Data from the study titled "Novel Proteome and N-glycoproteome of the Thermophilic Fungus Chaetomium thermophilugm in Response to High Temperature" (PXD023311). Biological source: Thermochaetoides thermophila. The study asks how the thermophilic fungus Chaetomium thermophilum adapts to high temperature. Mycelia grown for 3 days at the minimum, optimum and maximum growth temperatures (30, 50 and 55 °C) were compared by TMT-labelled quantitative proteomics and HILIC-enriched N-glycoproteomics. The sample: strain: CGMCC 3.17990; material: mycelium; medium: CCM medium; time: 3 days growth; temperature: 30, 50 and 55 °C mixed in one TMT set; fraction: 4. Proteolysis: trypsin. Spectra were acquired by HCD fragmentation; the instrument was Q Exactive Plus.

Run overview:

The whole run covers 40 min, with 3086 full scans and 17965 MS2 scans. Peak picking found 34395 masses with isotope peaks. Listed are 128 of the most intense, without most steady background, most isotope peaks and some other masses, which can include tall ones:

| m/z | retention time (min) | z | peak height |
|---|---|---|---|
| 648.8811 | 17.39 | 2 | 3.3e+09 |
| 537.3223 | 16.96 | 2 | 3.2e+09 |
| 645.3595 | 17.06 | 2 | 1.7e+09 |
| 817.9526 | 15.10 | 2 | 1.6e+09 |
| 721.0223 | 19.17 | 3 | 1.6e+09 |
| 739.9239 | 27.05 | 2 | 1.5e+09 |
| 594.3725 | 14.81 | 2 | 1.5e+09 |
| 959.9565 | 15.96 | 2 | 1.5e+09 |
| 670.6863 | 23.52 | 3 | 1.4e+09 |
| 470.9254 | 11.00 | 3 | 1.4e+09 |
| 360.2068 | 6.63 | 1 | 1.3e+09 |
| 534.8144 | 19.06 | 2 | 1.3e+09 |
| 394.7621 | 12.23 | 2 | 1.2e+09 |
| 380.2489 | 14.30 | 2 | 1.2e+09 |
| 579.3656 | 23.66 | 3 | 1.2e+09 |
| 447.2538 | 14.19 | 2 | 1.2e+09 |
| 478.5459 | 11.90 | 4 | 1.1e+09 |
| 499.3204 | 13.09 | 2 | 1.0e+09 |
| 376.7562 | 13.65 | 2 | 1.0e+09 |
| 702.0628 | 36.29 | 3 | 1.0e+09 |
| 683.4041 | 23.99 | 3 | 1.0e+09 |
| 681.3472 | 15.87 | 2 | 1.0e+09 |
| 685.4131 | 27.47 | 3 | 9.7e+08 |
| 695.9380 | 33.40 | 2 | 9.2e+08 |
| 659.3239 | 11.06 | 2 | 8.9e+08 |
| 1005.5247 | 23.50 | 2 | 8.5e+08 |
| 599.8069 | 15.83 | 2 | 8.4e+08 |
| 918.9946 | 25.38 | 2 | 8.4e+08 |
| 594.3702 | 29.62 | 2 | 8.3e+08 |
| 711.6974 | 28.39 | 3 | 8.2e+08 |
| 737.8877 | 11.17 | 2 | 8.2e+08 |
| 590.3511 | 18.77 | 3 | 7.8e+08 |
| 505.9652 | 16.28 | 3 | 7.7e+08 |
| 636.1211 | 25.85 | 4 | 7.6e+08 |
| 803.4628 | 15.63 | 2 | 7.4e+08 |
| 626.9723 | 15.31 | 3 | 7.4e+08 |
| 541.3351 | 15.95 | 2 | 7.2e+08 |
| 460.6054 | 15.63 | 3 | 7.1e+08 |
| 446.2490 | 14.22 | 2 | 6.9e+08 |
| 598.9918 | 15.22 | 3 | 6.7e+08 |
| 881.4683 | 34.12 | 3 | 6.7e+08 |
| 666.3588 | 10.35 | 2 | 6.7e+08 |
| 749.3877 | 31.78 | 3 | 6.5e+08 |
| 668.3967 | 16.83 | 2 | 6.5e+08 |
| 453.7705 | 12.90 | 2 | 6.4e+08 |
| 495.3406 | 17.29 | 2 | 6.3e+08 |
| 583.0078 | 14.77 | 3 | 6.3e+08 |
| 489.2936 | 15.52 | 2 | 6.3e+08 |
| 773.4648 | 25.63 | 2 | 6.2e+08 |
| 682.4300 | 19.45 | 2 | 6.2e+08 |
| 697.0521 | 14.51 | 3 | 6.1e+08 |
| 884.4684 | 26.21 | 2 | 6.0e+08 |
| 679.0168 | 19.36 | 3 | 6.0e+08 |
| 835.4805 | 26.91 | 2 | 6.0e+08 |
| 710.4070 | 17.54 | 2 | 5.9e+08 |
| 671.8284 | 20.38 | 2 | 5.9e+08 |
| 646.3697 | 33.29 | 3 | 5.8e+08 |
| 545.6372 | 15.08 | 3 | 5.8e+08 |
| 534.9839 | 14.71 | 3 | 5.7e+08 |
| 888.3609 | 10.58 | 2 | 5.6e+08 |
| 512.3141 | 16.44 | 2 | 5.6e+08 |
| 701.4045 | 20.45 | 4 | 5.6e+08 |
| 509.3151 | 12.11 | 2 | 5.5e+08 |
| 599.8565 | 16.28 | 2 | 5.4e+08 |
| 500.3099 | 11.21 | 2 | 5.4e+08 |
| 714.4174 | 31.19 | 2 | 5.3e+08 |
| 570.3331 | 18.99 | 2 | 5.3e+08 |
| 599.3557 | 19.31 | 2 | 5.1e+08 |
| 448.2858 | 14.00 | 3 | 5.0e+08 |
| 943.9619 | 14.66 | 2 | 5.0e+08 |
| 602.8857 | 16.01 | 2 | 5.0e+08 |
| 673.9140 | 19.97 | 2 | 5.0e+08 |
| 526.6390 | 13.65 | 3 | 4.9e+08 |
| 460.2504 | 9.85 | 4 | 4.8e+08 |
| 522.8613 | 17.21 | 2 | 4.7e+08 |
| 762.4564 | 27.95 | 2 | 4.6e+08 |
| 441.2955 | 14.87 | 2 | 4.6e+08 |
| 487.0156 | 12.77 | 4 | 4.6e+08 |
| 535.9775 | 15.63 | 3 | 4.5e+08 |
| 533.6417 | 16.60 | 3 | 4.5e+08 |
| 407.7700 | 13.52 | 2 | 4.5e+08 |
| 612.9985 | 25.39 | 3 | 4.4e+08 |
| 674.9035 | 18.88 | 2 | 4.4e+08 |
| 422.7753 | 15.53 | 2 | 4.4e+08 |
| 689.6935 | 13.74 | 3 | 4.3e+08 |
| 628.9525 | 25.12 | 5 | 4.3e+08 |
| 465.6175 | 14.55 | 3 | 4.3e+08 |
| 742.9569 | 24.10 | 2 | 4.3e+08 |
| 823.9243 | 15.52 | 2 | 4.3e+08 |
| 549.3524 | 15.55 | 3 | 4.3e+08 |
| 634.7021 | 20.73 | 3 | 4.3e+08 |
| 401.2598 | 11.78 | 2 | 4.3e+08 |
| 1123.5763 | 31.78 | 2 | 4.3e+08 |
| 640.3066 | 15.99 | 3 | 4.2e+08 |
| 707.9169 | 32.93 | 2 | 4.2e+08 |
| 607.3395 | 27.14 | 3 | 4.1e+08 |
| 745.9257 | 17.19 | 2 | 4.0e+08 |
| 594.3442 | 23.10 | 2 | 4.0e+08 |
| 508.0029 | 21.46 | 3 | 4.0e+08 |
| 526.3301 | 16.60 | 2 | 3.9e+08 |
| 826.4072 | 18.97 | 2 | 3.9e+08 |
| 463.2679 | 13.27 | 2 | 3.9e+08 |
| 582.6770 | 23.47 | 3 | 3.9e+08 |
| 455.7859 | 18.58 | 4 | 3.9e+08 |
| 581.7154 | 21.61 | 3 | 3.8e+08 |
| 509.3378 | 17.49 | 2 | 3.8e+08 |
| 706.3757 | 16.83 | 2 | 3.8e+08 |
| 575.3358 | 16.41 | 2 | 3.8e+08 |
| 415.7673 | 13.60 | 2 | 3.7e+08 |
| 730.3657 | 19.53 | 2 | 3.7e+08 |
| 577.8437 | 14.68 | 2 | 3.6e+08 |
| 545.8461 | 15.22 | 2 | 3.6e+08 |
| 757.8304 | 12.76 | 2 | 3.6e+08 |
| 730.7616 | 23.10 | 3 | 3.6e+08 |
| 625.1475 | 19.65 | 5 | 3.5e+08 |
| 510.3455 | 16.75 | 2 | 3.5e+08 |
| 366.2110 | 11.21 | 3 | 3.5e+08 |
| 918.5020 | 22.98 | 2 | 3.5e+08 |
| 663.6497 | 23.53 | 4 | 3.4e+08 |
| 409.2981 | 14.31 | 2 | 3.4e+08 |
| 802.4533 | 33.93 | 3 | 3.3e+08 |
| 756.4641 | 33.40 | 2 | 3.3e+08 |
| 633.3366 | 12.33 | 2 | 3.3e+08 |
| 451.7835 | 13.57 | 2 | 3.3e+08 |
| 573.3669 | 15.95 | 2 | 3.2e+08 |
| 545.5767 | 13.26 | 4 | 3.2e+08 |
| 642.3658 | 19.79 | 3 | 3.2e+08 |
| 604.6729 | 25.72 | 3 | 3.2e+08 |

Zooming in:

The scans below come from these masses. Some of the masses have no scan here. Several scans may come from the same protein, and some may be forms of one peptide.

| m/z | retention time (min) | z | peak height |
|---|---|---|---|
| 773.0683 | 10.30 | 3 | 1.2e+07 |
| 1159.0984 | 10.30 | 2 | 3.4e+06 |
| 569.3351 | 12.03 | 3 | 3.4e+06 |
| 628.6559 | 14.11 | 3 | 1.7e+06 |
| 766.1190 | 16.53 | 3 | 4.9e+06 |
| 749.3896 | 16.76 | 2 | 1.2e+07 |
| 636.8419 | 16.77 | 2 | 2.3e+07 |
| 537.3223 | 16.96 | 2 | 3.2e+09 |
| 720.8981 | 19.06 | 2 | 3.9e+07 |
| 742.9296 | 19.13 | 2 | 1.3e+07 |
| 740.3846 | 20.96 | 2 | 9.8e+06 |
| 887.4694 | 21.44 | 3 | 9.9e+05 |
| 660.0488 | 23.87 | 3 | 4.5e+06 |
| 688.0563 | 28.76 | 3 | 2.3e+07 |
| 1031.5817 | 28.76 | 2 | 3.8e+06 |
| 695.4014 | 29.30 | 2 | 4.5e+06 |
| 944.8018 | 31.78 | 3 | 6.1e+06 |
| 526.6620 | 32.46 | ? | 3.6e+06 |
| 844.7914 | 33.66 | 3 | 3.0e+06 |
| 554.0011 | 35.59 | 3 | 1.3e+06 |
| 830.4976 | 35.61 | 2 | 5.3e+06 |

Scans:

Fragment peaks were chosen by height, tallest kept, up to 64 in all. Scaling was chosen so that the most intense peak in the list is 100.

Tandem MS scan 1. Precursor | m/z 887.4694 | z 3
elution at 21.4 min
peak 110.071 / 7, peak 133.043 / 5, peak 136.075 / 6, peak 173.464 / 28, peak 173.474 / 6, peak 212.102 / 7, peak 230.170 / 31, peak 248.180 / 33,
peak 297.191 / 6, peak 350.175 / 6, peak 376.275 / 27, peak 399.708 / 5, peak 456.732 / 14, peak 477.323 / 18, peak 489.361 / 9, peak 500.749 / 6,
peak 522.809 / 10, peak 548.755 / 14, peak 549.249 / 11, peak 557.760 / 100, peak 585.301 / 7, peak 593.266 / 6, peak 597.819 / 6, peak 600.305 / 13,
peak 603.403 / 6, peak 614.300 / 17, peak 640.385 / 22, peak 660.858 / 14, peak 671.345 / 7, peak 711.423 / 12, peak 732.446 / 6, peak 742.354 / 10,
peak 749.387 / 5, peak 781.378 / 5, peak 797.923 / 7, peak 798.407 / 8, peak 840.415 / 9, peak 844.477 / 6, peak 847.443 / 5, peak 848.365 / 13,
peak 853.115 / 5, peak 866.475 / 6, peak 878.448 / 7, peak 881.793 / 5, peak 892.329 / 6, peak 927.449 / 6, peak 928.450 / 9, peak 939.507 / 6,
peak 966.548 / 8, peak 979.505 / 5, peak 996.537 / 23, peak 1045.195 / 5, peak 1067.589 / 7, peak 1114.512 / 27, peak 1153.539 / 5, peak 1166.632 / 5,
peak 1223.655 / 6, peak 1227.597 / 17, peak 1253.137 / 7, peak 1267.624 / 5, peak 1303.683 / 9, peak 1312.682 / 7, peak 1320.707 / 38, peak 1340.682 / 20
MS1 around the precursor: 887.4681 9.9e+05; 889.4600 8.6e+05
Proposed peptide: [TMT6plex]-MSHGGVNSDILPGGIGNNAYTK[TMT6plex]
Assignment confidence: very high, 99%
Competing matches: none
Source protein: Allergen Asp f 4 (CTHT_0055620, G0SC22, Chaetomium thermophilum)
Ions assigned: [(376.275, "y1 +K[TMT6plex]"), (477.323, "y2 +T"), (640.385, "y3 +Y"), (711.423, "y4 +A"), (939.507, "y6 +NN"), (996.537, "y7 +G"), (1166.632, "y9 +GI"), (1223.655, "y10 +G"), (1320.707, "y11 +P"), (660.858, "y11++"), (585.301, "b3 +[TMT6plex]-MSH"), (350.175, "b5++ +GG"), (798.407, "b6 +V"), (399.708, "b6++"), (456.732, "b7++ +N"), (1114.512, "b9 +SD"), (557.760, "b9++"), (1227.597, "b10 +I"), (614.300, "b10++"), (1340.682, "b11 +L"), (979.505, "y7-NH3"), (1303.683, "y11-NH3"), (548.755, "b9-H2O++"), (549.249, "b9-NH3++"), (1312.682, "a11"), (881.793, "precursor-NH3+++"), (212.102, "int. PGG"), (110.071, "immonium H"), (136.075, "immonium Y"), (230.170, "whole tag")]

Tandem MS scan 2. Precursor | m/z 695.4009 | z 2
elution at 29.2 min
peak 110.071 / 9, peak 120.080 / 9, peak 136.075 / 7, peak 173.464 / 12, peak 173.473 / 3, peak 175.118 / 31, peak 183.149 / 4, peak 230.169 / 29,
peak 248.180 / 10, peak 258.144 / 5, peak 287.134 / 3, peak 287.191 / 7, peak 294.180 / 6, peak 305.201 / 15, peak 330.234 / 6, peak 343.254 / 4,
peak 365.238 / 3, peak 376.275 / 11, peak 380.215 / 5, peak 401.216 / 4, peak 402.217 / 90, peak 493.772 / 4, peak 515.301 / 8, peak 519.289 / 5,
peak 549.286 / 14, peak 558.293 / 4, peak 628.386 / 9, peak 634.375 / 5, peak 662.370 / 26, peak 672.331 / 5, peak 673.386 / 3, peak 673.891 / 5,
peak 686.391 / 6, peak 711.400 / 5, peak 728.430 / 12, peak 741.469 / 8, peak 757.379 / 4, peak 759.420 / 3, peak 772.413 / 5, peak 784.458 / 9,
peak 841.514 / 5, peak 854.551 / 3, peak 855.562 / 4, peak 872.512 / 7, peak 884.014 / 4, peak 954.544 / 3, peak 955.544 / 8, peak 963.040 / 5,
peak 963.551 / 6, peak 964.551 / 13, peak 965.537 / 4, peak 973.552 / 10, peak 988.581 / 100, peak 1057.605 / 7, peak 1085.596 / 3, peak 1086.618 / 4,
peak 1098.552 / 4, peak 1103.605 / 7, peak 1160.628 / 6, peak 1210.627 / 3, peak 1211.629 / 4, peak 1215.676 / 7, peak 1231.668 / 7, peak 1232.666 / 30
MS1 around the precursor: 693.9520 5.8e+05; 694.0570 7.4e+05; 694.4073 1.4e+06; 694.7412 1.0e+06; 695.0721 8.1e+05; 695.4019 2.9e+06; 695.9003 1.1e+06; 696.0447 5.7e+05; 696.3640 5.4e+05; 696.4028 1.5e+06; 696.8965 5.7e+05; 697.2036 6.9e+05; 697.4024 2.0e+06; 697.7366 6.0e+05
Proposed peptide: [TMT6plex]-GN[Deamidated]FLPITIER
Assignment confidence: very high, 99%
Competing matches: none
Source protein: Aminopeptidase-like protein (CTHT_0065300, G0SG74, Chaetomium thermophilum)
Ions assigned: [(175.118, "y1 +R"), (728.430, "y6"), (841.514, "y7 +L"), (988.581, "y8 +F"), (1103.605, "y9 +N[Deamidated]"), (287.191, "b1 +[TMT6plex]-G"), (402.217, "b2 +N[Deamidated]"), (549.286, "b3 +F"), (662.370, "b4 +L"), (759.420, "b5 +P"), (872.512, "b6 +I"), (973.552, "b7 +T"), (1215.676, "b9 +IE"), (287.134, "y2-NH3"), (711.400, "y6-NH3"), (1085.596, "y9-H2O"), (955.544, "b7-H2O"), (634.375, "a4"), (686.391, "precursor-H2O++"), (120.080, "immonium F"), (230.169, "whole tag")]

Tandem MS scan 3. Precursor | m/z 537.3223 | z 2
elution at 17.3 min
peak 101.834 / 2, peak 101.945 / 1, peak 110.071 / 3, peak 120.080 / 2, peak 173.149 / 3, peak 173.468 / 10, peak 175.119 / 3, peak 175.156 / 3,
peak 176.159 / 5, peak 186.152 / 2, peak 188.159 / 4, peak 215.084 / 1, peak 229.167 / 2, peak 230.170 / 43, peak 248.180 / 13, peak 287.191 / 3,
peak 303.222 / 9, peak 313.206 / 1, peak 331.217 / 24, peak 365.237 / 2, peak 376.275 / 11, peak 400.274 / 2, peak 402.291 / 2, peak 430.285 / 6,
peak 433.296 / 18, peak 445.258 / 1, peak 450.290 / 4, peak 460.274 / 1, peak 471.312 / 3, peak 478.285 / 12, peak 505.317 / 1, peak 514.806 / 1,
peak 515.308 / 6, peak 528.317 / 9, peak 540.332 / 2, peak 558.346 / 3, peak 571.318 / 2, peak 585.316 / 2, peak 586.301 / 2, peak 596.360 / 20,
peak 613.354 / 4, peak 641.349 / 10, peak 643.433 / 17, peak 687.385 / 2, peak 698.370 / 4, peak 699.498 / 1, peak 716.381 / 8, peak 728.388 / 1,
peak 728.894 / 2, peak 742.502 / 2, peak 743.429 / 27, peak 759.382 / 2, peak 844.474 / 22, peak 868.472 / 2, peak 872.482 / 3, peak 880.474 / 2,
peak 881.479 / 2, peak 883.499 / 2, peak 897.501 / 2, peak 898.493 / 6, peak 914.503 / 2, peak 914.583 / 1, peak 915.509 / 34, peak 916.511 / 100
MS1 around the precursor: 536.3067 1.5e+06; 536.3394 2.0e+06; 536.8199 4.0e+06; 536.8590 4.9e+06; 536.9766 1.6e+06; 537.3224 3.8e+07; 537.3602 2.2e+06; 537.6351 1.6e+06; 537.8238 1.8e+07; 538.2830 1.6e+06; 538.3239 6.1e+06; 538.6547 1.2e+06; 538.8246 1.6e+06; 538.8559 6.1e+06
Proposed peptide: unassigned

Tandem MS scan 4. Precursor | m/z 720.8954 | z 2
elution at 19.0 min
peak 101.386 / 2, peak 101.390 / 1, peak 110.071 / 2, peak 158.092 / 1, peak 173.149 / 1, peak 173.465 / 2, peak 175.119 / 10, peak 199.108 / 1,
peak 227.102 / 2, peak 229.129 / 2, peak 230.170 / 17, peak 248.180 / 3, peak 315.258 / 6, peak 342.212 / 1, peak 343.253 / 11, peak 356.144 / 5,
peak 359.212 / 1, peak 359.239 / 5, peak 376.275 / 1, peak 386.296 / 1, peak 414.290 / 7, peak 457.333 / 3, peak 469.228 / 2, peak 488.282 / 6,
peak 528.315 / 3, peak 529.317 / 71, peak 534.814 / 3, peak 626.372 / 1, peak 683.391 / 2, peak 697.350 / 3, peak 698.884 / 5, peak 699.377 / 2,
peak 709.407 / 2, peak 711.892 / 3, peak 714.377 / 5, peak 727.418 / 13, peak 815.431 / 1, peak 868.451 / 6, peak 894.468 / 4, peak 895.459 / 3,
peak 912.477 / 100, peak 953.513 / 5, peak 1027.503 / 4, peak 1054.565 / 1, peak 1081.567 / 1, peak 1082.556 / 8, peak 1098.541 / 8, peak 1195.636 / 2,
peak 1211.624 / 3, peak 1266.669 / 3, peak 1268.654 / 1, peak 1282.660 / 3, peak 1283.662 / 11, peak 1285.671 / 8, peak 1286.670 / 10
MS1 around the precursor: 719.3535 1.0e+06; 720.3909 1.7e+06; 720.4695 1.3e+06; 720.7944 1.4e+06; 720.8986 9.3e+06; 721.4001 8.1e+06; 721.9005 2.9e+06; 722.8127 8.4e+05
Proposed peptide: [TMT6plex]-LADPTPEELAR
Assignment confidence: very high, 99%
Competing matches: none
Source protein: Class E vacuolar protein-sorting machinery protein HSE1 (CTHT_0042300, G0SAH4, Chaetomium thermophilum)
Ions assigned: [(175.119, "y1 +R"), (359.239, "y3 +LA"), (488.282, "y4 +E"), (714.377, "y6 +PE"), (815.431, "y7 +T"), (912.477, "y8 +P"), (1027.503, "y9 +D"), (1098.541, "y10 +A"), (343.253, "b1 +[TMT6plex]-L"), (414.290, "b2 +A"), (529.317, "b3 +D"), (626.372, "b4 +P"), (727.418, "b5 +T"), (953.513, "b7 +PE"), (1082.556, "b8 +E"), (1195.636, "b9 +L"), (1266.669, "b10 +A"), (158.092, "y1-NH3"), (229.129, "y2-NH3"), (342.212, "y3-NH3"), (697.350, "y6-NH3"), (894.468, "y8-H2O"), (895.459, "y8-NH3"), (709.407, "b5-H2O"), (315.258, "a1"), (386.296, "a2"), (1054.565, "a8"), (711.892, "precursor-H2O++"), (199.108, "int. PT"), (227.102, "int. PE"), (356.144, "int. PEE"), (469.228, "int. PEEL"), (230.170, "whole tag")]

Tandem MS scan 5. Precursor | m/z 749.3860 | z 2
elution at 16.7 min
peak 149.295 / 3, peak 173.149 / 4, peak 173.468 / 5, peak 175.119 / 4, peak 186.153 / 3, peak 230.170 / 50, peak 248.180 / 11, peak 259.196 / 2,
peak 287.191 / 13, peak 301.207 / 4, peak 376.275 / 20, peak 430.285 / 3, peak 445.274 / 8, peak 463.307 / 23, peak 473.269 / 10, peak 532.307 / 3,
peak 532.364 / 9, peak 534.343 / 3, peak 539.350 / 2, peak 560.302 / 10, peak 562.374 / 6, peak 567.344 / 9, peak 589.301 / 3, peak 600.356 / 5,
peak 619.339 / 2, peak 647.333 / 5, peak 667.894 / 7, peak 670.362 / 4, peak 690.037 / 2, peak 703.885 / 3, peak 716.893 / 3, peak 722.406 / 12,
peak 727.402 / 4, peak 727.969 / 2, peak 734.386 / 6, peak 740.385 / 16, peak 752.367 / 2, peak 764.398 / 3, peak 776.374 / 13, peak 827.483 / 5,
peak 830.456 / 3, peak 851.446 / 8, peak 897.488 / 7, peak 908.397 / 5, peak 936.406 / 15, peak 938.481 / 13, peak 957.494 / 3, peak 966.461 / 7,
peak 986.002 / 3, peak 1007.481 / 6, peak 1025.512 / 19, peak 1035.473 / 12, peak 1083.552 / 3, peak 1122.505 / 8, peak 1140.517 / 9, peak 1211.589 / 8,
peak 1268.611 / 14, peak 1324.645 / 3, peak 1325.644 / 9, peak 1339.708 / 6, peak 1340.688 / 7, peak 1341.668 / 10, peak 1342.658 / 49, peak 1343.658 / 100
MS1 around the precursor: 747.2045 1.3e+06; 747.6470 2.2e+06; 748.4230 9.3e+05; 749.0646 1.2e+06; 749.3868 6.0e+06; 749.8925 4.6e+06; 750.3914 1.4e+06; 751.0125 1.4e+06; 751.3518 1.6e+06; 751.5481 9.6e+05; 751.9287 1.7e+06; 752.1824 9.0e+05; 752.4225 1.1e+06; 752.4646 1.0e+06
Proposed peptide: [TMT6plex]-GWSSEC[Carbamidomethyl]VSK[TMT6plex]
Assignment confidence: high, 90%
Competing matches: none
Source protein: ATP-grasp domain-containing protein (CTHT_0064190, G0SEL7, Chaetomium thermophilum)
Ions assigned: [(376.275, "y1 +K[TMT6plex]"), (463.307, "y2 +S"), (562.374, "y3 +V"), (722.406, "y4 +C[Carbamidomethyl]"), (851.446, "y5 +E"), (938.481, "y6 +S"), (1025.512, "y7 +S"), (1211.589, "y8 +W"), (287.191, "b1 +[TMT6plex]-G"), (473.269, "b2 +W"), (560.302, "b3 +S"), (647.333, "b4 +S"), (776.374, "b5 +E"), (936.406, "b6 +C[Carbamidomethyl]"), (1035.473, "b7 +V"), (1122.505, "b8 +S"), (259.196, "a1"), (445.274, "a2"), (532.307, "a3"), (619.339, "a4"), (1007.481, "a7"), (740.385, "precursor-H2O++"), (230.170, "whole tag")]

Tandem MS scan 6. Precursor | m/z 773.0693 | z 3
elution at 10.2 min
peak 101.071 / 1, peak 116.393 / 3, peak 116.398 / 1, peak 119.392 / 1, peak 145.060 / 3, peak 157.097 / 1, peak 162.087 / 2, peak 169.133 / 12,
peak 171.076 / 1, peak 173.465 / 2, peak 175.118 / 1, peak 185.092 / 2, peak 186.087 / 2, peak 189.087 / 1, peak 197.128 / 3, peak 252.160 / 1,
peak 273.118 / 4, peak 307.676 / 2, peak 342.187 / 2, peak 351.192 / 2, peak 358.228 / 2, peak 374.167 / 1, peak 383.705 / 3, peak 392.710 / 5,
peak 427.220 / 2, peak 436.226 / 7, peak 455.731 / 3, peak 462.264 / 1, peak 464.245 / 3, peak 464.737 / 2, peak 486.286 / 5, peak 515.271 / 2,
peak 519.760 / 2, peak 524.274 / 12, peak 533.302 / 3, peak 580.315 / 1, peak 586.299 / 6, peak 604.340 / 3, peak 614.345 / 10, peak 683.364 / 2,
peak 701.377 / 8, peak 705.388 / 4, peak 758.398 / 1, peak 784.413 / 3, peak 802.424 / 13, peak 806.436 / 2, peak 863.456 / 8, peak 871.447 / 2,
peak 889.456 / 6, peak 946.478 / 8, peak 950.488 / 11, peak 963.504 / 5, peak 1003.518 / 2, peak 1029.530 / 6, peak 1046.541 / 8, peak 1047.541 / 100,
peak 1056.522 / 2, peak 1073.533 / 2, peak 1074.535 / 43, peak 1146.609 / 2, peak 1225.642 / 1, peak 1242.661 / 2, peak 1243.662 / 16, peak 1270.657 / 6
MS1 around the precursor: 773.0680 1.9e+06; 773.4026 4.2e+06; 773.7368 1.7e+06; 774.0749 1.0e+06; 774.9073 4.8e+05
Proposed peptide: [TMT6plex]-QQQSTSGQPVPSGTTAATVSR
Assignment confidence: very high, 99%
Competing matches: none
Source protein: Class E vacuolar protein-sorting machinery protein HSE1 (CTHT_0042300, G0SAH4, Chaetomium thermophilum)
Ions assigned: [(175.118, "y1 +R"), (462.264, "y4 +TVS"), (533.302, "y5 +A"), (604.340, "y6 +A"), (705.388, "y7 +T"), (806.436, "y8 +T"), (863.456, "y9 +G"), (950.488, "y10 +S"), (1047.541, "y11 +P"), (524.274, "y11++"), (1146.609, "y12 +V"), (1243.662, "y13 +P"), (358.228, "b1 +[TMT6plex]-Q"), (486.286, "b2 +Q"), (614.345, "b3 +Q"), (701.377, "b4 +S"), (802.424, "b5 +T"), (889.456, "b6 +S"), (946.478, "b7 +G"), (1074.535, "b8 +Q"), (1270.657, "b10 +PV"), (1029.530, "y11-H2O"), (515.271, "y11-H2O++"), (1225.642, "y13-H2O"), (683.364, "b4-H2O"), (784.413, "b5-H2O"), (871.447, "b6-H2O"), (1056.522, "b8-H2O"), (1046.541, "a8"), (1242.661, "a10"), (145.060, "int. SG"), (157.097, "int. PS-CO"), (169.133, "int. PV-CO"), (171.076, "int. ST-H2O"), (185.092, "int. PS"), (186.087, "int. GQ"), (189.087, "int. ST"), (197.128, "int. PV"), (273.118, "int. SGQ"), (374.167, "int. TSGQ"), (101.071, "immonium Q")]

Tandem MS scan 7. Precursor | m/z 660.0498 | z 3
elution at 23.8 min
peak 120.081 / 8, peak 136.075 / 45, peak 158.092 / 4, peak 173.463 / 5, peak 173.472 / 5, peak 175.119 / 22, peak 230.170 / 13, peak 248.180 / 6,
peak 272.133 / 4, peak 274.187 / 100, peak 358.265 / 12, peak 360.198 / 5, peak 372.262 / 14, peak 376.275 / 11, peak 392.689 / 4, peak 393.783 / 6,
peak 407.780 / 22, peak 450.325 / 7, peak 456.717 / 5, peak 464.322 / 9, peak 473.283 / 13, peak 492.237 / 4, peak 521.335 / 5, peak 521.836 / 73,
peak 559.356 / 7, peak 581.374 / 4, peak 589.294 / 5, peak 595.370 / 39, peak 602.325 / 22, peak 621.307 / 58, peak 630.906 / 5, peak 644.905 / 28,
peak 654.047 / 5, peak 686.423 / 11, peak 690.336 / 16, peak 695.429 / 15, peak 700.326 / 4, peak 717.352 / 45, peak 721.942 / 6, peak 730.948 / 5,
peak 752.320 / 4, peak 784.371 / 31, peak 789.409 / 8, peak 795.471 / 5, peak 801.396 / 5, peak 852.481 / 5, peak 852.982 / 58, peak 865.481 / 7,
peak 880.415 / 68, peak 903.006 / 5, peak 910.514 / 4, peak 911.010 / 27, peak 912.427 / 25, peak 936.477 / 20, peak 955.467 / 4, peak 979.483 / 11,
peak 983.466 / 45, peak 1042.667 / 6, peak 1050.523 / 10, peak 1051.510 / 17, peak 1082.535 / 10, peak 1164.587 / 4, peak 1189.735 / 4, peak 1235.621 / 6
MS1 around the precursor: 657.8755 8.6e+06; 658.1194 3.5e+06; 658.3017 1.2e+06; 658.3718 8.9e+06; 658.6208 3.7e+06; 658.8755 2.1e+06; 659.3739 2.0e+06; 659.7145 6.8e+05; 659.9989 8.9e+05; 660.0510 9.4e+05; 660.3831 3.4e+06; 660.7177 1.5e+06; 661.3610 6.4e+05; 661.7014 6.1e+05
Proposed peptide: [TMT6plex]-K[TMT6plex]GVAIN[Deamidated]FVTAEDVR
Assignment confidence: very high, 99%
Competing matches: none
Source protein: ATP-dependent RNA helicase eIF4A (CTHT_0067210, G0SGQ7, Chaetomium thermophilum)
Ions assigned: [(175.119, "y1 +R"), (274.187, "y2 +V"), (589.294, "y5 +AED"), (690.336, "y6 +T"), (789.409, "y7 +V"), (936.477, "y8 +F"), (1051.510, "y9 +N[Deamidated]"), (1164.587, "y10 +I"), (1235.621, "y11 +A"), (372.262, "b3++ +[TMT6plex]-K[TMT6plex]GV"), (407.780, "b4++ +A"), (464.322, "b5++ +I"), (1042.667, "b6 +N[Deamidated]"), (521.836, "b6++"), (1189.735, "b7 +F"), (595.370, "b7++"), (644.905, "b8++ +V"), (695.429, "b9++ +T"), (730.948, "b10++ +A"), (795.471, "b11++ +E"), (852.982, "b12++ +D"), (158.092, "y1-NH3"), (686.423, "b9-H2O++"), (721.942, "b10-H2O++"), (654.047, "precursor-H2O+++"), (120.081, "immonium F"), (230.170, "whole tag")]

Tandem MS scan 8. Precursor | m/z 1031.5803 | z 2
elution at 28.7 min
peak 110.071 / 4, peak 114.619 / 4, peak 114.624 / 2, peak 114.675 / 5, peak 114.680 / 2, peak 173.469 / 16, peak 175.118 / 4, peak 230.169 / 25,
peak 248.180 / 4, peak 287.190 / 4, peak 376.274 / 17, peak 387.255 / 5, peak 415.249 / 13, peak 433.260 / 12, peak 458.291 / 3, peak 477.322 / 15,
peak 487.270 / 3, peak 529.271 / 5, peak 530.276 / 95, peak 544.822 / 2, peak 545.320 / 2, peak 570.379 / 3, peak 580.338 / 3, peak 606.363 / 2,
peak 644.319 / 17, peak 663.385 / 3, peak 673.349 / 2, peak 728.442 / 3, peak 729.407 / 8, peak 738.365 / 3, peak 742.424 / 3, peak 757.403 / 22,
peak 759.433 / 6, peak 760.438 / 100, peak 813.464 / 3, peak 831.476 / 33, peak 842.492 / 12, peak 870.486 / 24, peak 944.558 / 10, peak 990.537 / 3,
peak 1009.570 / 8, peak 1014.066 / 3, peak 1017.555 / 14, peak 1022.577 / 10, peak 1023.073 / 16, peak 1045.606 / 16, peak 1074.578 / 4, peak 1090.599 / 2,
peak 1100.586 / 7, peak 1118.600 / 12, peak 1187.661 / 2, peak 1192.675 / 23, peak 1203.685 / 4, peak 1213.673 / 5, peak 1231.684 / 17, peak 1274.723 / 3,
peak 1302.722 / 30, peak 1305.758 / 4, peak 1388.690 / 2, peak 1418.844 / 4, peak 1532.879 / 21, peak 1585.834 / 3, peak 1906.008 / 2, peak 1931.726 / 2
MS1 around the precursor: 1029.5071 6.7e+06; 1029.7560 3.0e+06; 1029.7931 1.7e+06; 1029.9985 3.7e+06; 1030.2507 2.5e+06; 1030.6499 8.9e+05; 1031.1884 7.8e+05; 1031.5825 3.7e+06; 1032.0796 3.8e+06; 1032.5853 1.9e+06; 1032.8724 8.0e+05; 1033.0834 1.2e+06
Proposed peptide: [TMT6plex]-GQN[Deamidated]NLIFTLAPGETK[TMT6plex]
Assignment confidence: very high, 99%
Competing matches: none
Source protein: Allergen Asp f 4 (CTHT_0055620, G0SC22, Chaetomium thermophilum)
Ions assigned: [(376.274, "y1 +K[TMT6plex]"), (477.322, "y2 +T"), (606.363, "y3 +E"), (663.385, "y4 +G"), (760.438, "y5 +P"), (831.476, "y6 +A"), (944.558, "y7 +L"), (1045.606, "y8 +T"), (1192.675, "y9 +F"), (1305.758, "y10 +I"), (1418.844, "y11 +L"), (1532.879, "y12 +N"), (287.190, "b1 +[TMT6plex]-G"), (415.249, "b2 +Q"), (530.276, "b3 +N[Deamidated]"), (644.319, "b4 +N"), (757.403, "b5 +L"), (870.486, "b6 +I"), (1017.555, "b7 +F"), (1118.600, "b8 +T"), (1231.684, "b9 +L"), (1302.722, "b10 +A"), (1585.834, "b13 +PGE"), (742.424, "y5-H2O"), (813.464, "y6-H2O"), (1100.586, "b8-H2O"), (1213.673, "b9-H2O"), (387.255, "a2"), (729.407, "a5"), (842.492, "a6"), (1090.599, "a8"), (1203.685, "a9"), (1274.723, "a10"), (1022.577, "precursor-H2O++"), (1023.073, "precursor-NH3++"), (230.169, "whole tag")]

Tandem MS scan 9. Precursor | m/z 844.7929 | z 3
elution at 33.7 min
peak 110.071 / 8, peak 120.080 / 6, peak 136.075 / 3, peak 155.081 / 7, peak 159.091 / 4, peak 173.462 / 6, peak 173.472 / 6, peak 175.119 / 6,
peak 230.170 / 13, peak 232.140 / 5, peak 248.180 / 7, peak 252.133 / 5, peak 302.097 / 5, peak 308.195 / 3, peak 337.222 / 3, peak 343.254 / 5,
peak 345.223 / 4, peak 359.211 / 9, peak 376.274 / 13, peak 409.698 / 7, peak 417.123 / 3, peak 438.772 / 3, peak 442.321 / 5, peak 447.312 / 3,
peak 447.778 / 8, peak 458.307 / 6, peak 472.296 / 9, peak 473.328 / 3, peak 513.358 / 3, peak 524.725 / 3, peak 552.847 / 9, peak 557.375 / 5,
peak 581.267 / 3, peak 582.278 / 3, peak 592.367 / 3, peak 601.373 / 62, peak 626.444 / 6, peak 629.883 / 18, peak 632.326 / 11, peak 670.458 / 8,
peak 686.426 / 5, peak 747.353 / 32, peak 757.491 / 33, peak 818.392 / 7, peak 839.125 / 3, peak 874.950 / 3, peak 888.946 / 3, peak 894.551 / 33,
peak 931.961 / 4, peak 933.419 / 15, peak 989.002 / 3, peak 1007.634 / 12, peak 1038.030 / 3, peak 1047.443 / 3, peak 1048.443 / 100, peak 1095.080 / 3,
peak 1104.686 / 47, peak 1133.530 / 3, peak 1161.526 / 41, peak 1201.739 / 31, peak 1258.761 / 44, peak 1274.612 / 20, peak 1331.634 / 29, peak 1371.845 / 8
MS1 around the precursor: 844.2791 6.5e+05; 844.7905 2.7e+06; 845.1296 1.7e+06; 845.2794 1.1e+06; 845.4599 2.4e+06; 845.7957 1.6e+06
Proposed peptide: [TMT6plex]-ELC[Carbamidomethyl]DADDLLGPPLHSLVLLGR
Assignment confidence: very high, 99%
Competing matches: none
Source protein: Diphthine methyl ester synthase (CTHT_0035270, G0S6Q9, Chaetomium thermophilum)
Ions assigned: [(175.119, "y1 +R"), (232.140, "y2 +G"), (345.223, "y3 +L"), (458.307, "y4 +L"), (557.375, "y5 +V"), (670.458, "y6 +L"), (757.491, "y7 +S"), (894.551, "y8 +H"), (447.778, "y8++"), (1007.634, "y9 +L"), (1104.686, "y10 +P"), (552.847, "y10++"), (1201.739, "y11 +P"), (601.373, "y11++"), (1258.761, "y12 +G"), (629.883, "y12++"), (1371.845, "y13 +L"), (686.426, "y13++"), (359.211, "b1 +[TMT6plex]-E"), (472.296, "b2 +L"), (632.326, "b3 +C[Carbamidomethyl]"), (747.353, "b4 +D"), (818.392, "b5 +A"), (933.419, "b6 +D"), (1048.443, "b7 +D"), (1161.526, "b8 +L"), (1274.612, "b9 +L"), (1331.634, "b10 +G"), (931.961, "b15++"), (1038.030, "b17++ +LV"), (438.772, "y8-H2O++"), (592.367, "y11-H2O++"), (1133.530, "a8"), (839.125, "precursor-NH3+++"), (155.081, "int. GP"), (252.133, "int. GPP"), (302.097, "int. DAD"), (308.195, "int. PPL"), (417.123, "int. DADD"), (110.071, "immonium H"), (230.170, "whole tag")]

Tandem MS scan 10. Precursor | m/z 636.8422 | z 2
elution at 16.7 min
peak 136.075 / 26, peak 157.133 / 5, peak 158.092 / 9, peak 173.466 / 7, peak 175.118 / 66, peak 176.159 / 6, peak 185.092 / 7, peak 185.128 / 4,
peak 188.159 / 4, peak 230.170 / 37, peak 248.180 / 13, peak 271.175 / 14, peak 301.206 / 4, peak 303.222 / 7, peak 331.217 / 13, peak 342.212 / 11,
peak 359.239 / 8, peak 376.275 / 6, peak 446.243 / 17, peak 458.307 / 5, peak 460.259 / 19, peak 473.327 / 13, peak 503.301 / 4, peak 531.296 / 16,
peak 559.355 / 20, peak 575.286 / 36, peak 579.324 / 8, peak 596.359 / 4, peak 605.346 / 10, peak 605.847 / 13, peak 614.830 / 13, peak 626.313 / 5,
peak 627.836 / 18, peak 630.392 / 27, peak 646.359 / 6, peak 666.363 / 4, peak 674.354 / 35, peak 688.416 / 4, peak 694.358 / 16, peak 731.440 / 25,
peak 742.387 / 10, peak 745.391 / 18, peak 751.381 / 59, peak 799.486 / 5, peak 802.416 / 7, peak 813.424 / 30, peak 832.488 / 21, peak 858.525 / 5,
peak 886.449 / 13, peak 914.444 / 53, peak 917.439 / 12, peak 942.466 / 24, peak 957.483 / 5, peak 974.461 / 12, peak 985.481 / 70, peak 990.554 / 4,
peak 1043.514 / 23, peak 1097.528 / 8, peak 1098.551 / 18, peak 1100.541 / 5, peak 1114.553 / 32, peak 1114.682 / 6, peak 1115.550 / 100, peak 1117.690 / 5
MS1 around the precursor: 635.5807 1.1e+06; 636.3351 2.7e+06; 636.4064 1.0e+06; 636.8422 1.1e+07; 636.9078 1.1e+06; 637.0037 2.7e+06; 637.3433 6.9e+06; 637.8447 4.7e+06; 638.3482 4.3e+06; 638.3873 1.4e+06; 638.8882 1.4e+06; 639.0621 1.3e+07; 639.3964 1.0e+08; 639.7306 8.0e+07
Proposed peptide: [TMT6plex]-TEAYGYAIR
Assignment confidence: very high, 99%
Competing matches: none
Source protein: Serine/threonine-protein phosphatase (CTHT_0028160, G0S7H5, Chaetomium thermophilum)
Ions assigned: [(175.118, "y1 +R"), (359.239, "y3 +AI"), (579.324, "y5 +GY"), (742.387, "y6 +Y"), (813.424, "y7 +A"), (942.466, "y8 +E"), (331.217, "b1 +[TMT6plex]-T"), (460.259, "b2 +E"), (531.296, "b3 +A"), (694.358, "b4 +Y"), (751.381, "b5 +G"), (914.444, "b6 +Y"), (985.481, "b7 +A"), (158.092, "y1-NH3"), (271.175, "y2-NH3"), (342.212, "y3-NH3"), (303.222, "a1"), (503.301, "a3"), (666.363, "a4"), (886.449, "a6"), (957.483, "a7"), (627.836, "precursor-H2O++"), (157.133, "int. AI-CO"), (185.128, "int. AI"), (136.075, "immonium Y"), (230.170, "whole tag")]

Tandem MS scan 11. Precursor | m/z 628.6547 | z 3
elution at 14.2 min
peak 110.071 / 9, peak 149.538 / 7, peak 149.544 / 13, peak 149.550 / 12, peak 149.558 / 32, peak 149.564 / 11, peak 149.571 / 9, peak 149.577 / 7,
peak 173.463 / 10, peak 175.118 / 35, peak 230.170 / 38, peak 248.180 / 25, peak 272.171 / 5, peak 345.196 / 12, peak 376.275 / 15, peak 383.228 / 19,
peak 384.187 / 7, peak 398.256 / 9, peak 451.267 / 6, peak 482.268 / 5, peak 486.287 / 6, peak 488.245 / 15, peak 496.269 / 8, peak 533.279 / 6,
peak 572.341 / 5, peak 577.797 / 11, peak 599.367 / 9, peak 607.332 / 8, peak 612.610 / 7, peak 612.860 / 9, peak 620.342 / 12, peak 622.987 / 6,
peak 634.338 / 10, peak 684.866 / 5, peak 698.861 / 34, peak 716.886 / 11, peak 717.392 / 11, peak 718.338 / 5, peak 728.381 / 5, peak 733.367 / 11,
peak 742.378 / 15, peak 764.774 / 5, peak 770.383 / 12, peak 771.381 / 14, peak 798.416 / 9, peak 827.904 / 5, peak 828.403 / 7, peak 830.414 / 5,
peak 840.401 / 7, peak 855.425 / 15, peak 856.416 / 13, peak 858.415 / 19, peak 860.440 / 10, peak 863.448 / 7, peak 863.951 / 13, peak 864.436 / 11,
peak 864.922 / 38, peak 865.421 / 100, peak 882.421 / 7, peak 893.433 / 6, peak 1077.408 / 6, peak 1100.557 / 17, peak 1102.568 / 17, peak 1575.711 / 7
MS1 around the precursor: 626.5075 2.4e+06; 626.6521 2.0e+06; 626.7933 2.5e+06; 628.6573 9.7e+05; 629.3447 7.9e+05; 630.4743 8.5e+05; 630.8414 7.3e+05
Proposed peptide: [TMT6plex]-DC[Carbamidomethyl]K[TMT6plex]EYLESPER
Assignment confidence: moderate, 80%
Competing matches: none
Source protein: ATP-grasp domain-containing protein (CTHT_0064190, G0SEL7, Chaetomium thermophilum), if the peptide is right
Ions assigned: [(175.118, "y1 +R"), (488.245, "y4 +SPE"), (893.433, "y7 +YLE"), (770.383, "y10++ +C[Carbamidomethyl]K[TMT6plex]E"), (345.196, "b1 +[TMT6plex]-D"), (496.269, "b4++ +C[Carbamidomethyl]K[TMT6plex]E"), (577.797, "b5++ +Y"), (634.338, "b6++ +L"), (698.861, "b7++ +E"), (742.378, "b8++ +S"), (855.425, "b10++ +PE"), (384.187, "y3-NH3"), (733.367, "b8-H2O++"), (622.987, "precursor-NH3+++"), (230.170, "whole tag")]

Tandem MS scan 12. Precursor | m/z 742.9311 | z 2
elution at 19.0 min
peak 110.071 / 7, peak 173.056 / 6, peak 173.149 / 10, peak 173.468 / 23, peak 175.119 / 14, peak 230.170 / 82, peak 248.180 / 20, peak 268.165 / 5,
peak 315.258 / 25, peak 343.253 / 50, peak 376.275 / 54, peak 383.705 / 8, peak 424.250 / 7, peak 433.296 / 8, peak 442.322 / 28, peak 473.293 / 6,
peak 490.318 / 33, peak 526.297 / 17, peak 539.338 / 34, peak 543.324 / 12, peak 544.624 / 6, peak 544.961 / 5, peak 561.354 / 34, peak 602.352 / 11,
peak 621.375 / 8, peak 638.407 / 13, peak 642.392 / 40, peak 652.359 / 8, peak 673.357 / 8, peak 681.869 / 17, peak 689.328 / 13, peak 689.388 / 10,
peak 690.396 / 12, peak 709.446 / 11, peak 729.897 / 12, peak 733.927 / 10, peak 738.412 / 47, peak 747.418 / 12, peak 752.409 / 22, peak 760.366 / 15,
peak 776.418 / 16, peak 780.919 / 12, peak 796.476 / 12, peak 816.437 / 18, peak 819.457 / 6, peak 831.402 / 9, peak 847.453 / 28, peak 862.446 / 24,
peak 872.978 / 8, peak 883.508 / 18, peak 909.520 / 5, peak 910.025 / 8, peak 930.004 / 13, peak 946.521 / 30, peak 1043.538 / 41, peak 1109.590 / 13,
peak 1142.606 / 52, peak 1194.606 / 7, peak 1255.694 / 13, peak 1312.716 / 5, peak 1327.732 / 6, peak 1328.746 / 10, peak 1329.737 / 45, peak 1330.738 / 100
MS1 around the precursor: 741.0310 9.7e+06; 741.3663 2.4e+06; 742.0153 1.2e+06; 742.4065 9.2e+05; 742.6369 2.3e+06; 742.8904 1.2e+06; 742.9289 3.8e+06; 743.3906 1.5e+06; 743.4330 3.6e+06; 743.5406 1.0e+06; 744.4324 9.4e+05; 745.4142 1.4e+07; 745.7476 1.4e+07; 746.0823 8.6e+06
Proposed peptide: [TMT6plex]-IVC[Carbamidomethyl]SSAVYK[TMT6plex]
Assignment confidence: very high, 99%
Competing matches: none
Source protein: ATP-grasp domain-containing protein (CTHT_0064190, G0SEL7, Chaetomium thermophilum)
Ions assigned: [(376.275, "y1 +K[TMT6plex]"), (539.338, "y2 +Y"), (638.407, "y3 +V"), (709.446, "y4 +A"), (796.476, "y5 +S"), (883.508, "y6 +S"), (1043.538, "y7 +C[Carbamidomethyl]"), (1142.606, "y8 +V"), (343.253, "b1 +[TMT6plex]-I"), (442.322, "b2 +V"), (602.352, "b3 +C[Carbamidomethyl]"), (689.388, "b4 +S"), (776.418, "b5 +S"), (847.453, "b6 +A"), (946.521, "b7 +V"), (1109.590, "b8 +Y"), (621.375, "y3-NH3"), (315.258, "a1"), (819.457, "a6"), (733.927, "precursor-H2O++"), (230.170, "whole tag")]

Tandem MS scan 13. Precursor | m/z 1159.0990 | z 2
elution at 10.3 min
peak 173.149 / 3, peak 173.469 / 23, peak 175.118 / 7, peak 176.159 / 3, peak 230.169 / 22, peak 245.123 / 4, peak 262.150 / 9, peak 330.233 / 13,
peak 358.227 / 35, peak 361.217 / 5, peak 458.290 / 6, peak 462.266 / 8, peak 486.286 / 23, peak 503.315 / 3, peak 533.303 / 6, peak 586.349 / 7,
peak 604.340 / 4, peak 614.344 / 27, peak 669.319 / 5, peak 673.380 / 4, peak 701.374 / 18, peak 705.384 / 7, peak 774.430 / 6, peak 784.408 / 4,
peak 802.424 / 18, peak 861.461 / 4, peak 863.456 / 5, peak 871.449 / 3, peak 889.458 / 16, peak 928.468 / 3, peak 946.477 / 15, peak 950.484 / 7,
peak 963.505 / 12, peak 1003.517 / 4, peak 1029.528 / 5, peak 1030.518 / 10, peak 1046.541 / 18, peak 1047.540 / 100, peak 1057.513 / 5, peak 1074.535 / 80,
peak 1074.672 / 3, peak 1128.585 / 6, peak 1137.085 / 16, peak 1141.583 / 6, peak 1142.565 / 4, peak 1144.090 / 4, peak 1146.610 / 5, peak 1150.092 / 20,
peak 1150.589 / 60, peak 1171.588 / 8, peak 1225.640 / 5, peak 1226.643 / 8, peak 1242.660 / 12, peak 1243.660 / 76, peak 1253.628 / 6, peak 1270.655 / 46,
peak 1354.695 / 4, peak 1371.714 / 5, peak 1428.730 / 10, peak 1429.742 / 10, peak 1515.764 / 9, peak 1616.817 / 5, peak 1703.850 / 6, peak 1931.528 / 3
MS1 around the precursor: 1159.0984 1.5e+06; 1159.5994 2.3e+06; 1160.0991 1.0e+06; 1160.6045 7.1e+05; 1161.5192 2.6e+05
Same neutral mass as scan 6, at another charge and at about the same time. Recurring here: scan 6's y5, y6, y7, y9, y10, y11, y12 and y13.
Proposed peptide: [TMT6plex]-QQQSTSGQPVPSGTTAATVSR
Assignment confidence: very high, 99%
Competing matches: none
Source protein: Class E vacuolar protein-sorting machinery protein HSE1 (CTHT_0042300, G0SAH4, Chaetomium thermophilum)
Ions assigned: [(175.118, "y1 +R"), (262.150, "y2 +S"), (361.217, "y3 +V"), (462.266, "y4 +T"), (533.303, "y5 +A"), (604.340, "y6 +A"), (705.384, "y7 +T"), (863.456, "y9 +GT"), (950.484, "y10 +S"), (1047.540, "y11 +P"), (1146.610, "y12 +V"), (1243.660, "y13 +P"), (1371.714, "y14 +Q"), (1428.730, "y15 +G"), (1515.764, "y16 +S"), (1616.817, "y17 +T"), (1703.850, "y18 +S"), (358.227, "b1 +[TMT6plex]-Q"), (486.286, "b2 +Q"), (614.344, "b3 +Q"), (701.374, "b4 +S"), (802.424, "b5 +T"), (889.458, "b6 +S"), (946.477, "b7 +G"), (1074.535, "b8 +Q"), (1171.588, "b9 +P"), (1270.655, "b10 +V"), (245.123, "y2-NH3"), (1029.528, "y11-H2O"), (1030.518, "y11-NH3"), (1225.640, "y13-H2O"), (1226.643, "y13-NH3"), (1354.695, "y14-NH3"), (784.408, "b5-H2O"), (871.449, "b6-H2O"), (928.468, "b7-H2O"), (1057.513, "b8-NH3"), (1253.628, "b10-NH3"), (330.233, "a1"), (458.290, "a2"), (586.349, "a3"), (673.380, "a4"), (774.430, "a5"), (861.461, "a6"), (1046.541, "a8"), (1242.660, "a10"), (1150.092, "precursor-H2O++"), (1150.589, "precursor-NH3++"), (230.169, "whole tag"), (1429.742, "y15 iso1")]

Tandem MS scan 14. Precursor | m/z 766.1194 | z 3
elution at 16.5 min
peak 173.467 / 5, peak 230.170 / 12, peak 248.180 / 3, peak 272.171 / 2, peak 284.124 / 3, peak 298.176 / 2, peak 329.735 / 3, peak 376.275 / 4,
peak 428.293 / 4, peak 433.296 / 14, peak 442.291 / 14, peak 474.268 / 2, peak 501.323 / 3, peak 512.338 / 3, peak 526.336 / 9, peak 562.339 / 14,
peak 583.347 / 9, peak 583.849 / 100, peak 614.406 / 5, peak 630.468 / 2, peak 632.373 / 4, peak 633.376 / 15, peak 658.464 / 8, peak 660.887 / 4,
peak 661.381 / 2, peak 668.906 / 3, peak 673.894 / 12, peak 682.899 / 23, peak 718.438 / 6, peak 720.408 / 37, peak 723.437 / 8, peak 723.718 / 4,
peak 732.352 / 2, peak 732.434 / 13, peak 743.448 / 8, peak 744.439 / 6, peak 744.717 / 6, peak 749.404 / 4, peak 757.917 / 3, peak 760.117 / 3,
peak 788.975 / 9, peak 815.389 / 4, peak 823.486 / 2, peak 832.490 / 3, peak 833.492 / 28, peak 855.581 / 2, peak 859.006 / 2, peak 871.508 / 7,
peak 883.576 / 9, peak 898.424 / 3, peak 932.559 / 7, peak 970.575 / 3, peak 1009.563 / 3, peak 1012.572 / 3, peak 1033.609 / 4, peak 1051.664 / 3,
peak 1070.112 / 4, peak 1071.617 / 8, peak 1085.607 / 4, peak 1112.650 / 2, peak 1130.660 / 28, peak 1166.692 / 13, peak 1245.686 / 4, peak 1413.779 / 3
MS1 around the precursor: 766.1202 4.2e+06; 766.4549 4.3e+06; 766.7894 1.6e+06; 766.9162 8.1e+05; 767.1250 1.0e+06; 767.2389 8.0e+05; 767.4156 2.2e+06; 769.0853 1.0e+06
Proposed peptide: [TMT6plex]-AK[TMT6plex]PQPADPTVLSAEGK[TMT6plex]
Assignment confidence: very high, 99%
Competing matches: none
Source protein: VLRF1 domain-containing protein (CTHT_0008230, G0S001, Chaetomium thermophilum)
Ions assigned: [(376.275, "y1 +K[TMT6plex]"), (433.296, "y2 +G"), (562.339, "y3 +E"), (633.376, "y4 +A"), (720.408, "y5 +S"), (833.492, "y6 +L"), (932.559, "y7 +V"), (1033.609, "y8 +T"), (1130.660, "y9 +P"), (1245.686, "y10 +D"), (1413.779, "y12 +PA"), (658.464, "b2 +[TMT6plex]-AK[TMT6plex]"), (329.735, "b2++"), (883.576, "b4 +PQ"), (442.291, "b4++"), (1051.664, "b6 +PA"), (526.336, "b6++"), (1166.692, "b7 +D"), (583.849, "b7++"), (632.373, "b8++ +P"), (682.899, "b9++ +T"), (732.434, "b10++ +V"), (788.975, "b11++ +L"), (832.490, "b12++ +S"), (1112.650, "y9-H2O"), (673.894, "b9-H2O++"), (823.486, "b12-H2O++"), (859.006, "b13-H2O++"), (630.468, "a2"), (855.581, "a4"), (760.117, "precursor-H2O+++"), (284.124, "int. PAD"), (298.176, "int. PTV"), (230.170, "whole tag")]

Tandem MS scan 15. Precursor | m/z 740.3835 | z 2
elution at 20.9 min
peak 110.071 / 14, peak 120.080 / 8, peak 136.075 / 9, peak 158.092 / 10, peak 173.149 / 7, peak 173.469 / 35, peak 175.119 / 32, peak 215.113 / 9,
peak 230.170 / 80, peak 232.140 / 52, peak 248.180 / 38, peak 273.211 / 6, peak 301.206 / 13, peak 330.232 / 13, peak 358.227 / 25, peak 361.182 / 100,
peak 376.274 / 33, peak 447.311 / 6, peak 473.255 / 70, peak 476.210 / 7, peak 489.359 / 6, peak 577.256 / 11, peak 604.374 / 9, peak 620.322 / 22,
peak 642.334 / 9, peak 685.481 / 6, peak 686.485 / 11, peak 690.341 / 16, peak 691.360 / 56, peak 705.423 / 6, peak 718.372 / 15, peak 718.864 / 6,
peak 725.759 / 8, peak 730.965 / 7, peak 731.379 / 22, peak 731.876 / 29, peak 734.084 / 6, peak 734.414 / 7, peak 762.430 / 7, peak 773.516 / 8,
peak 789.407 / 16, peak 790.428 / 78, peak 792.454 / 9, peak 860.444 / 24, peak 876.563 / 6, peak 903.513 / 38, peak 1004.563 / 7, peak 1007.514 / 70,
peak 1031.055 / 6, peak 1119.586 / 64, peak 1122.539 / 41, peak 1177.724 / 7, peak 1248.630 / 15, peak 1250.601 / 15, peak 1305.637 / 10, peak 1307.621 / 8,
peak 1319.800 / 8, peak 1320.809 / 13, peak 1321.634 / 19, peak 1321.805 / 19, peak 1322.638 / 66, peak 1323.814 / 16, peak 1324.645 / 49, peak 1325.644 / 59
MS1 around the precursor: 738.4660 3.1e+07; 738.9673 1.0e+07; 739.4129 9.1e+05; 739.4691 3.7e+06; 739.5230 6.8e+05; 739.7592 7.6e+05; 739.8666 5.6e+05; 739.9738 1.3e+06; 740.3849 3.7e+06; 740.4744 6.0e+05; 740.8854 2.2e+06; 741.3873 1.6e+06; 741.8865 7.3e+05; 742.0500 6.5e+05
Proposed peptide: [TMT6plex]-QDFAVITDEGR
Assignment confidence: very high, 99%
Competing matches: none
Source protein: Cystathionine beta-synthase-like protein (CTHT_0053420, G0SDY2, Chaetomium thermophilum)
Ions assigned: [(175.119, "y1 +R"), (232.140, "y2 +G"), (361.182, "y3 +E"), (476.210, "y4 +D"), (577.256, "y5 +T"), (690.341, "y6 +I"), (789.407, "y7 +V"), (860.444, "y8 +A"), (1007.514, "y9 +F"), (1122.539, "y10 +D"), (358.227, "b1 +[TMT6plex]-Q"), (473.255, "b2 +D"), (620.322, "b3 +F"), (691.360, "b4 +A"), (790.428, "b5 +V"), (903.513, "b6 +I"), (1004.563, "b7 +T"), (1119.586, "b8 +D"), (1248.630, "b9 +E"), (158.092, "y1-NH3"), (215.113, "y2-NH3"), (330.232, "a1"), (762.430, "a5"), (731.379, "precursor-H2O++"), (731.876, "precursor-NH3++"), (120.080, "immonium F"), (230.170, "whole tag")]

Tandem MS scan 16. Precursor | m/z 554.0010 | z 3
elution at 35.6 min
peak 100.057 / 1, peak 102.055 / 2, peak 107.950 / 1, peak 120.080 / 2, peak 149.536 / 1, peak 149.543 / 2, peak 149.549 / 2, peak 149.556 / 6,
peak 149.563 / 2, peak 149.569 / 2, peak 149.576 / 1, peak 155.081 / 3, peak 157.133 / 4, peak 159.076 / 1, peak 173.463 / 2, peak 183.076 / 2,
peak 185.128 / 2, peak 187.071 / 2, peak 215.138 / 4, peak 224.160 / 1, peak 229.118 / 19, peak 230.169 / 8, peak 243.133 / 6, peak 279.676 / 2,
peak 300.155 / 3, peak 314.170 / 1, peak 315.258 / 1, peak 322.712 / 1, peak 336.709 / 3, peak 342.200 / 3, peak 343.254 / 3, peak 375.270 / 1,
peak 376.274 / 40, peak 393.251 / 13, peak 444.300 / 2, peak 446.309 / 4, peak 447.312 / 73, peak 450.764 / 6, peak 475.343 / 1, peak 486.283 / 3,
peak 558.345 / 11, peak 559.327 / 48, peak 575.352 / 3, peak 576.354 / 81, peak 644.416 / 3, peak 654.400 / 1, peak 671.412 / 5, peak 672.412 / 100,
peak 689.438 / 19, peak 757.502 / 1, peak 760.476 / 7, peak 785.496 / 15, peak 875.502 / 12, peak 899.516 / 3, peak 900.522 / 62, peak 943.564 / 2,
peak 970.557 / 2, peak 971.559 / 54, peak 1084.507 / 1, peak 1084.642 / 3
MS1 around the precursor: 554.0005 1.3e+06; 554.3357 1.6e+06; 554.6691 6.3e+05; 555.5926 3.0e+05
Proposed peptide: [TMT6plex]-ITDIIN[Deamidated]ALEAK[TMT6plex]
Assignment confidence: very high, 99%
Competing matches: none
Source protein: 2-isopropylmalate synthase (CTHT_0012270, G0S142, Chaetomium thermophilum)
Ions assigned: [(376.274, "y1 +K[TMT6plex]"), (447.312, "y2 +A"), (224.160, "y2++"), (576.354, "y3 +E"), (689.438, "y4 +L"), (760.476, "y5 +A"), (875.502, "y6 +N[Deamidated]"), (343.254, "b1 +[TMT6plex]-I"), (444.300, "b2 +T"), (559.327, "b3 +D"), (672.412, "b4 +I"), (785.496, "b5 +I"), (900.522, "b6 +N[Deamidated]"), (971.559, "b7 +A"), (1084.642, "b8 +L"), (558.345, "y3-H2O"), (279.676, "y3-H2O++"), (336.709, "y4-NH3++"), (486.283, "y7-NH3++"), (654.400, "b4-H2O"), (315.258, "a1"), (644.416, "a4"), (757.502, "a5"), (943.564, "a7"), (157.133, "int. AL-CO"), (159.076, "int. N[Deamidated]A-CO"), (185.128, "int. AL"), (187.071, "int. N[Deamidated]A"), (215.138, "int. LE-CO"), (229.118, "int. DI"), (243.133, "int. LE"), (300.155, "int. IN[Deamidated]A"), (314.170, "int. ALE"), (342.200, "int. DII"), (102.055, "immonium E"), (230.169, "whole tag")]

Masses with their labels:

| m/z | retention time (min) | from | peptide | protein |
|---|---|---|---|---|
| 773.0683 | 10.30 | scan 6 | [TMT6plex]-QQQSTSGQPVPSGTTAATVSR | Class E vacuolar protein-sorting machinery protein HSE1 (G0SAH4) |
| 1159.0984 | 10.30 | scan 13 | [TMT6plex]-QQQSTSGQPVPSGTTAATVSR | Class E vacuolar protein-sorting machinery protein HSE1 (G0SAH4) |
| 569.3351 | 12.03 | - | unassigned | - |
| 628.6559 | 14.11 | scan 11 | [TMT6plex]-DC[Carbamidomethyl]K[TMT6plex]EYLESPER (uncertain) | ATP-grasp domain-containing protein (G0SEL7), if the peptide is right |
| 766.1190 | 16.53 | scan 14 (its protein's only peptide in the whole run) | [TMT6plex]-AK[TMT6plex]PQPADPTVLSAEGK[TMT6plex] | VLRF1 domain-containing protein (G0S001) (rests on one peptide) |
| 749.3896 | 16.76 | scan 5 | [TMT6plex]-GWSSEC[Carbamidomethyl]VSK[TMT6plex] | ATP-grasp domain-containing protein (G0SEL7) |
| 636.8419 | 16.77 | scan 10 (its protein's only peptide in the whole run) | [TMT6plex]-TEAYGYAIR | Serine/threonine-protein phosphatase (G0S7H5) (rests on one peptide) |
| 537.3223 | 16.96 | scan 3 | unassigned | - |
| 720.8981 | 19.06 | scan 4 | [TMT6plex]-LADPTPEELAR | Class E vacuolar protein-sorting machinery protein HSE1 (G0SAH4) |
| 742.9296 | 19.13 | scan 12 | [TMT6plex]-IVC[Carbamidomethyl]SSAVYK[TMT6plex] | ATP-grasp domain-containing protein (G0SEL7) |
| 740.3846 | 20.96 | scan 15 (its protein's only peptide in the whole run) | [TMT6plex]-QDFAVITDEGR | Cystathionine beta-synthase-like protein (G0SDY2) (rests on one peptide) |
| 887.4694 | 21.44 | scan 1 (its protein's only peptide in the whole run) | [TMT6plex]-MSHGGVNSDILPGGIGNNAYTK[TMT6plex] | Allergen Asp f 4 (G0SC22) (rests on one peptide) |
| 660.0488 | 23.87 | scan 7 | [TMT6plex]-K[TMT6plex]GVAIN[Deamidated]FVTAEDVR | ATP-dependent RNA helicase eIF4A (G0SGQ7) |
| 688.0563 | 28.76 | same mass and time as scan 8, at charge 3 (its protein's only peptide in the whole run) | [TMT6plex]-GQN[Deamidated]NLIFTLAPGETK[TMT6plex] | Allergen Asp f 4 (G0SC22) (rests on one peptide) |
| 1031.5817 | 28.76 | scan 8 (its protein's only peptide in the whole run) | [TMT6plex]-GQN[Deamidated]NLIFTLAPGETK[TMT6plex] | Allergen Asp f 4 (G0SC22) (rests on one peptide) |
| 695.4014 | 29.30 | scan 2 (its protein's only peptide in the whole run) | [TMT6plex]-GN[Deamidated]FLPITIER | Aminopeptidase-like protein (G0SG74) (rests on one peptide) |
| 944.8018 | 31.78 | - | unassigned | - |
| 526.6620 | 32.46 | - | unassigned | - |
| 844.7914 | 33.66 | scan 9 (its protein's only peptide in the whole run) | [TMT6plex]-ELC[Carbamidomethyl]DADDLLGPPLHSLVLLGR | Diphthine methyl ester synthase (G0S6Q9) (rests on one peptide) |
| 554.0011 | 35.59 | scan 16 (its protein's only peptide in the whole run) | [TMT6plex]-ITDIIN[Deamidated]ALEAK[TMT6plex] | 2-isopropylmalate synthase (G0S142) (rests on one peptide) |
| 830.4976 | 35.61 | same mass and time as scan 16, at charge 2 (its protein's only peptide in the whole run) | [TMT6plex]-ITDIIN[Deamidated]ALEAK[TMT6plex] | 2-isopropylmalate synthase (G0S142) (rests on one peptide) |

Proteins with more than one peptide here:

- Scans 1 and 8: 2 peptides of Allergen Asp f 4 (CTHT_0055620, G0SC22, Chaetomium thermophilum). These scans cover residues 169-183 and 249-270 of its 297 residues.
- Scans 4, 6 and 13: 2 peptides of Class E vacuolar protein-sorting machinery protein HSE1 (CTHT_0042300, G0SAH4, Chaetomium thermophilum). These scans cover residues 210-230 and 283-293 of its 696 residues.
- Scans 5 and 12: 2 peptides of ATP-grasp domain-containing protein (CTHT_0064190, G0SEL7, Chaetomium thermophilum). These scans cover residues 412-420 and 531-539 of its 752 residues. Scan 11 may belong here too.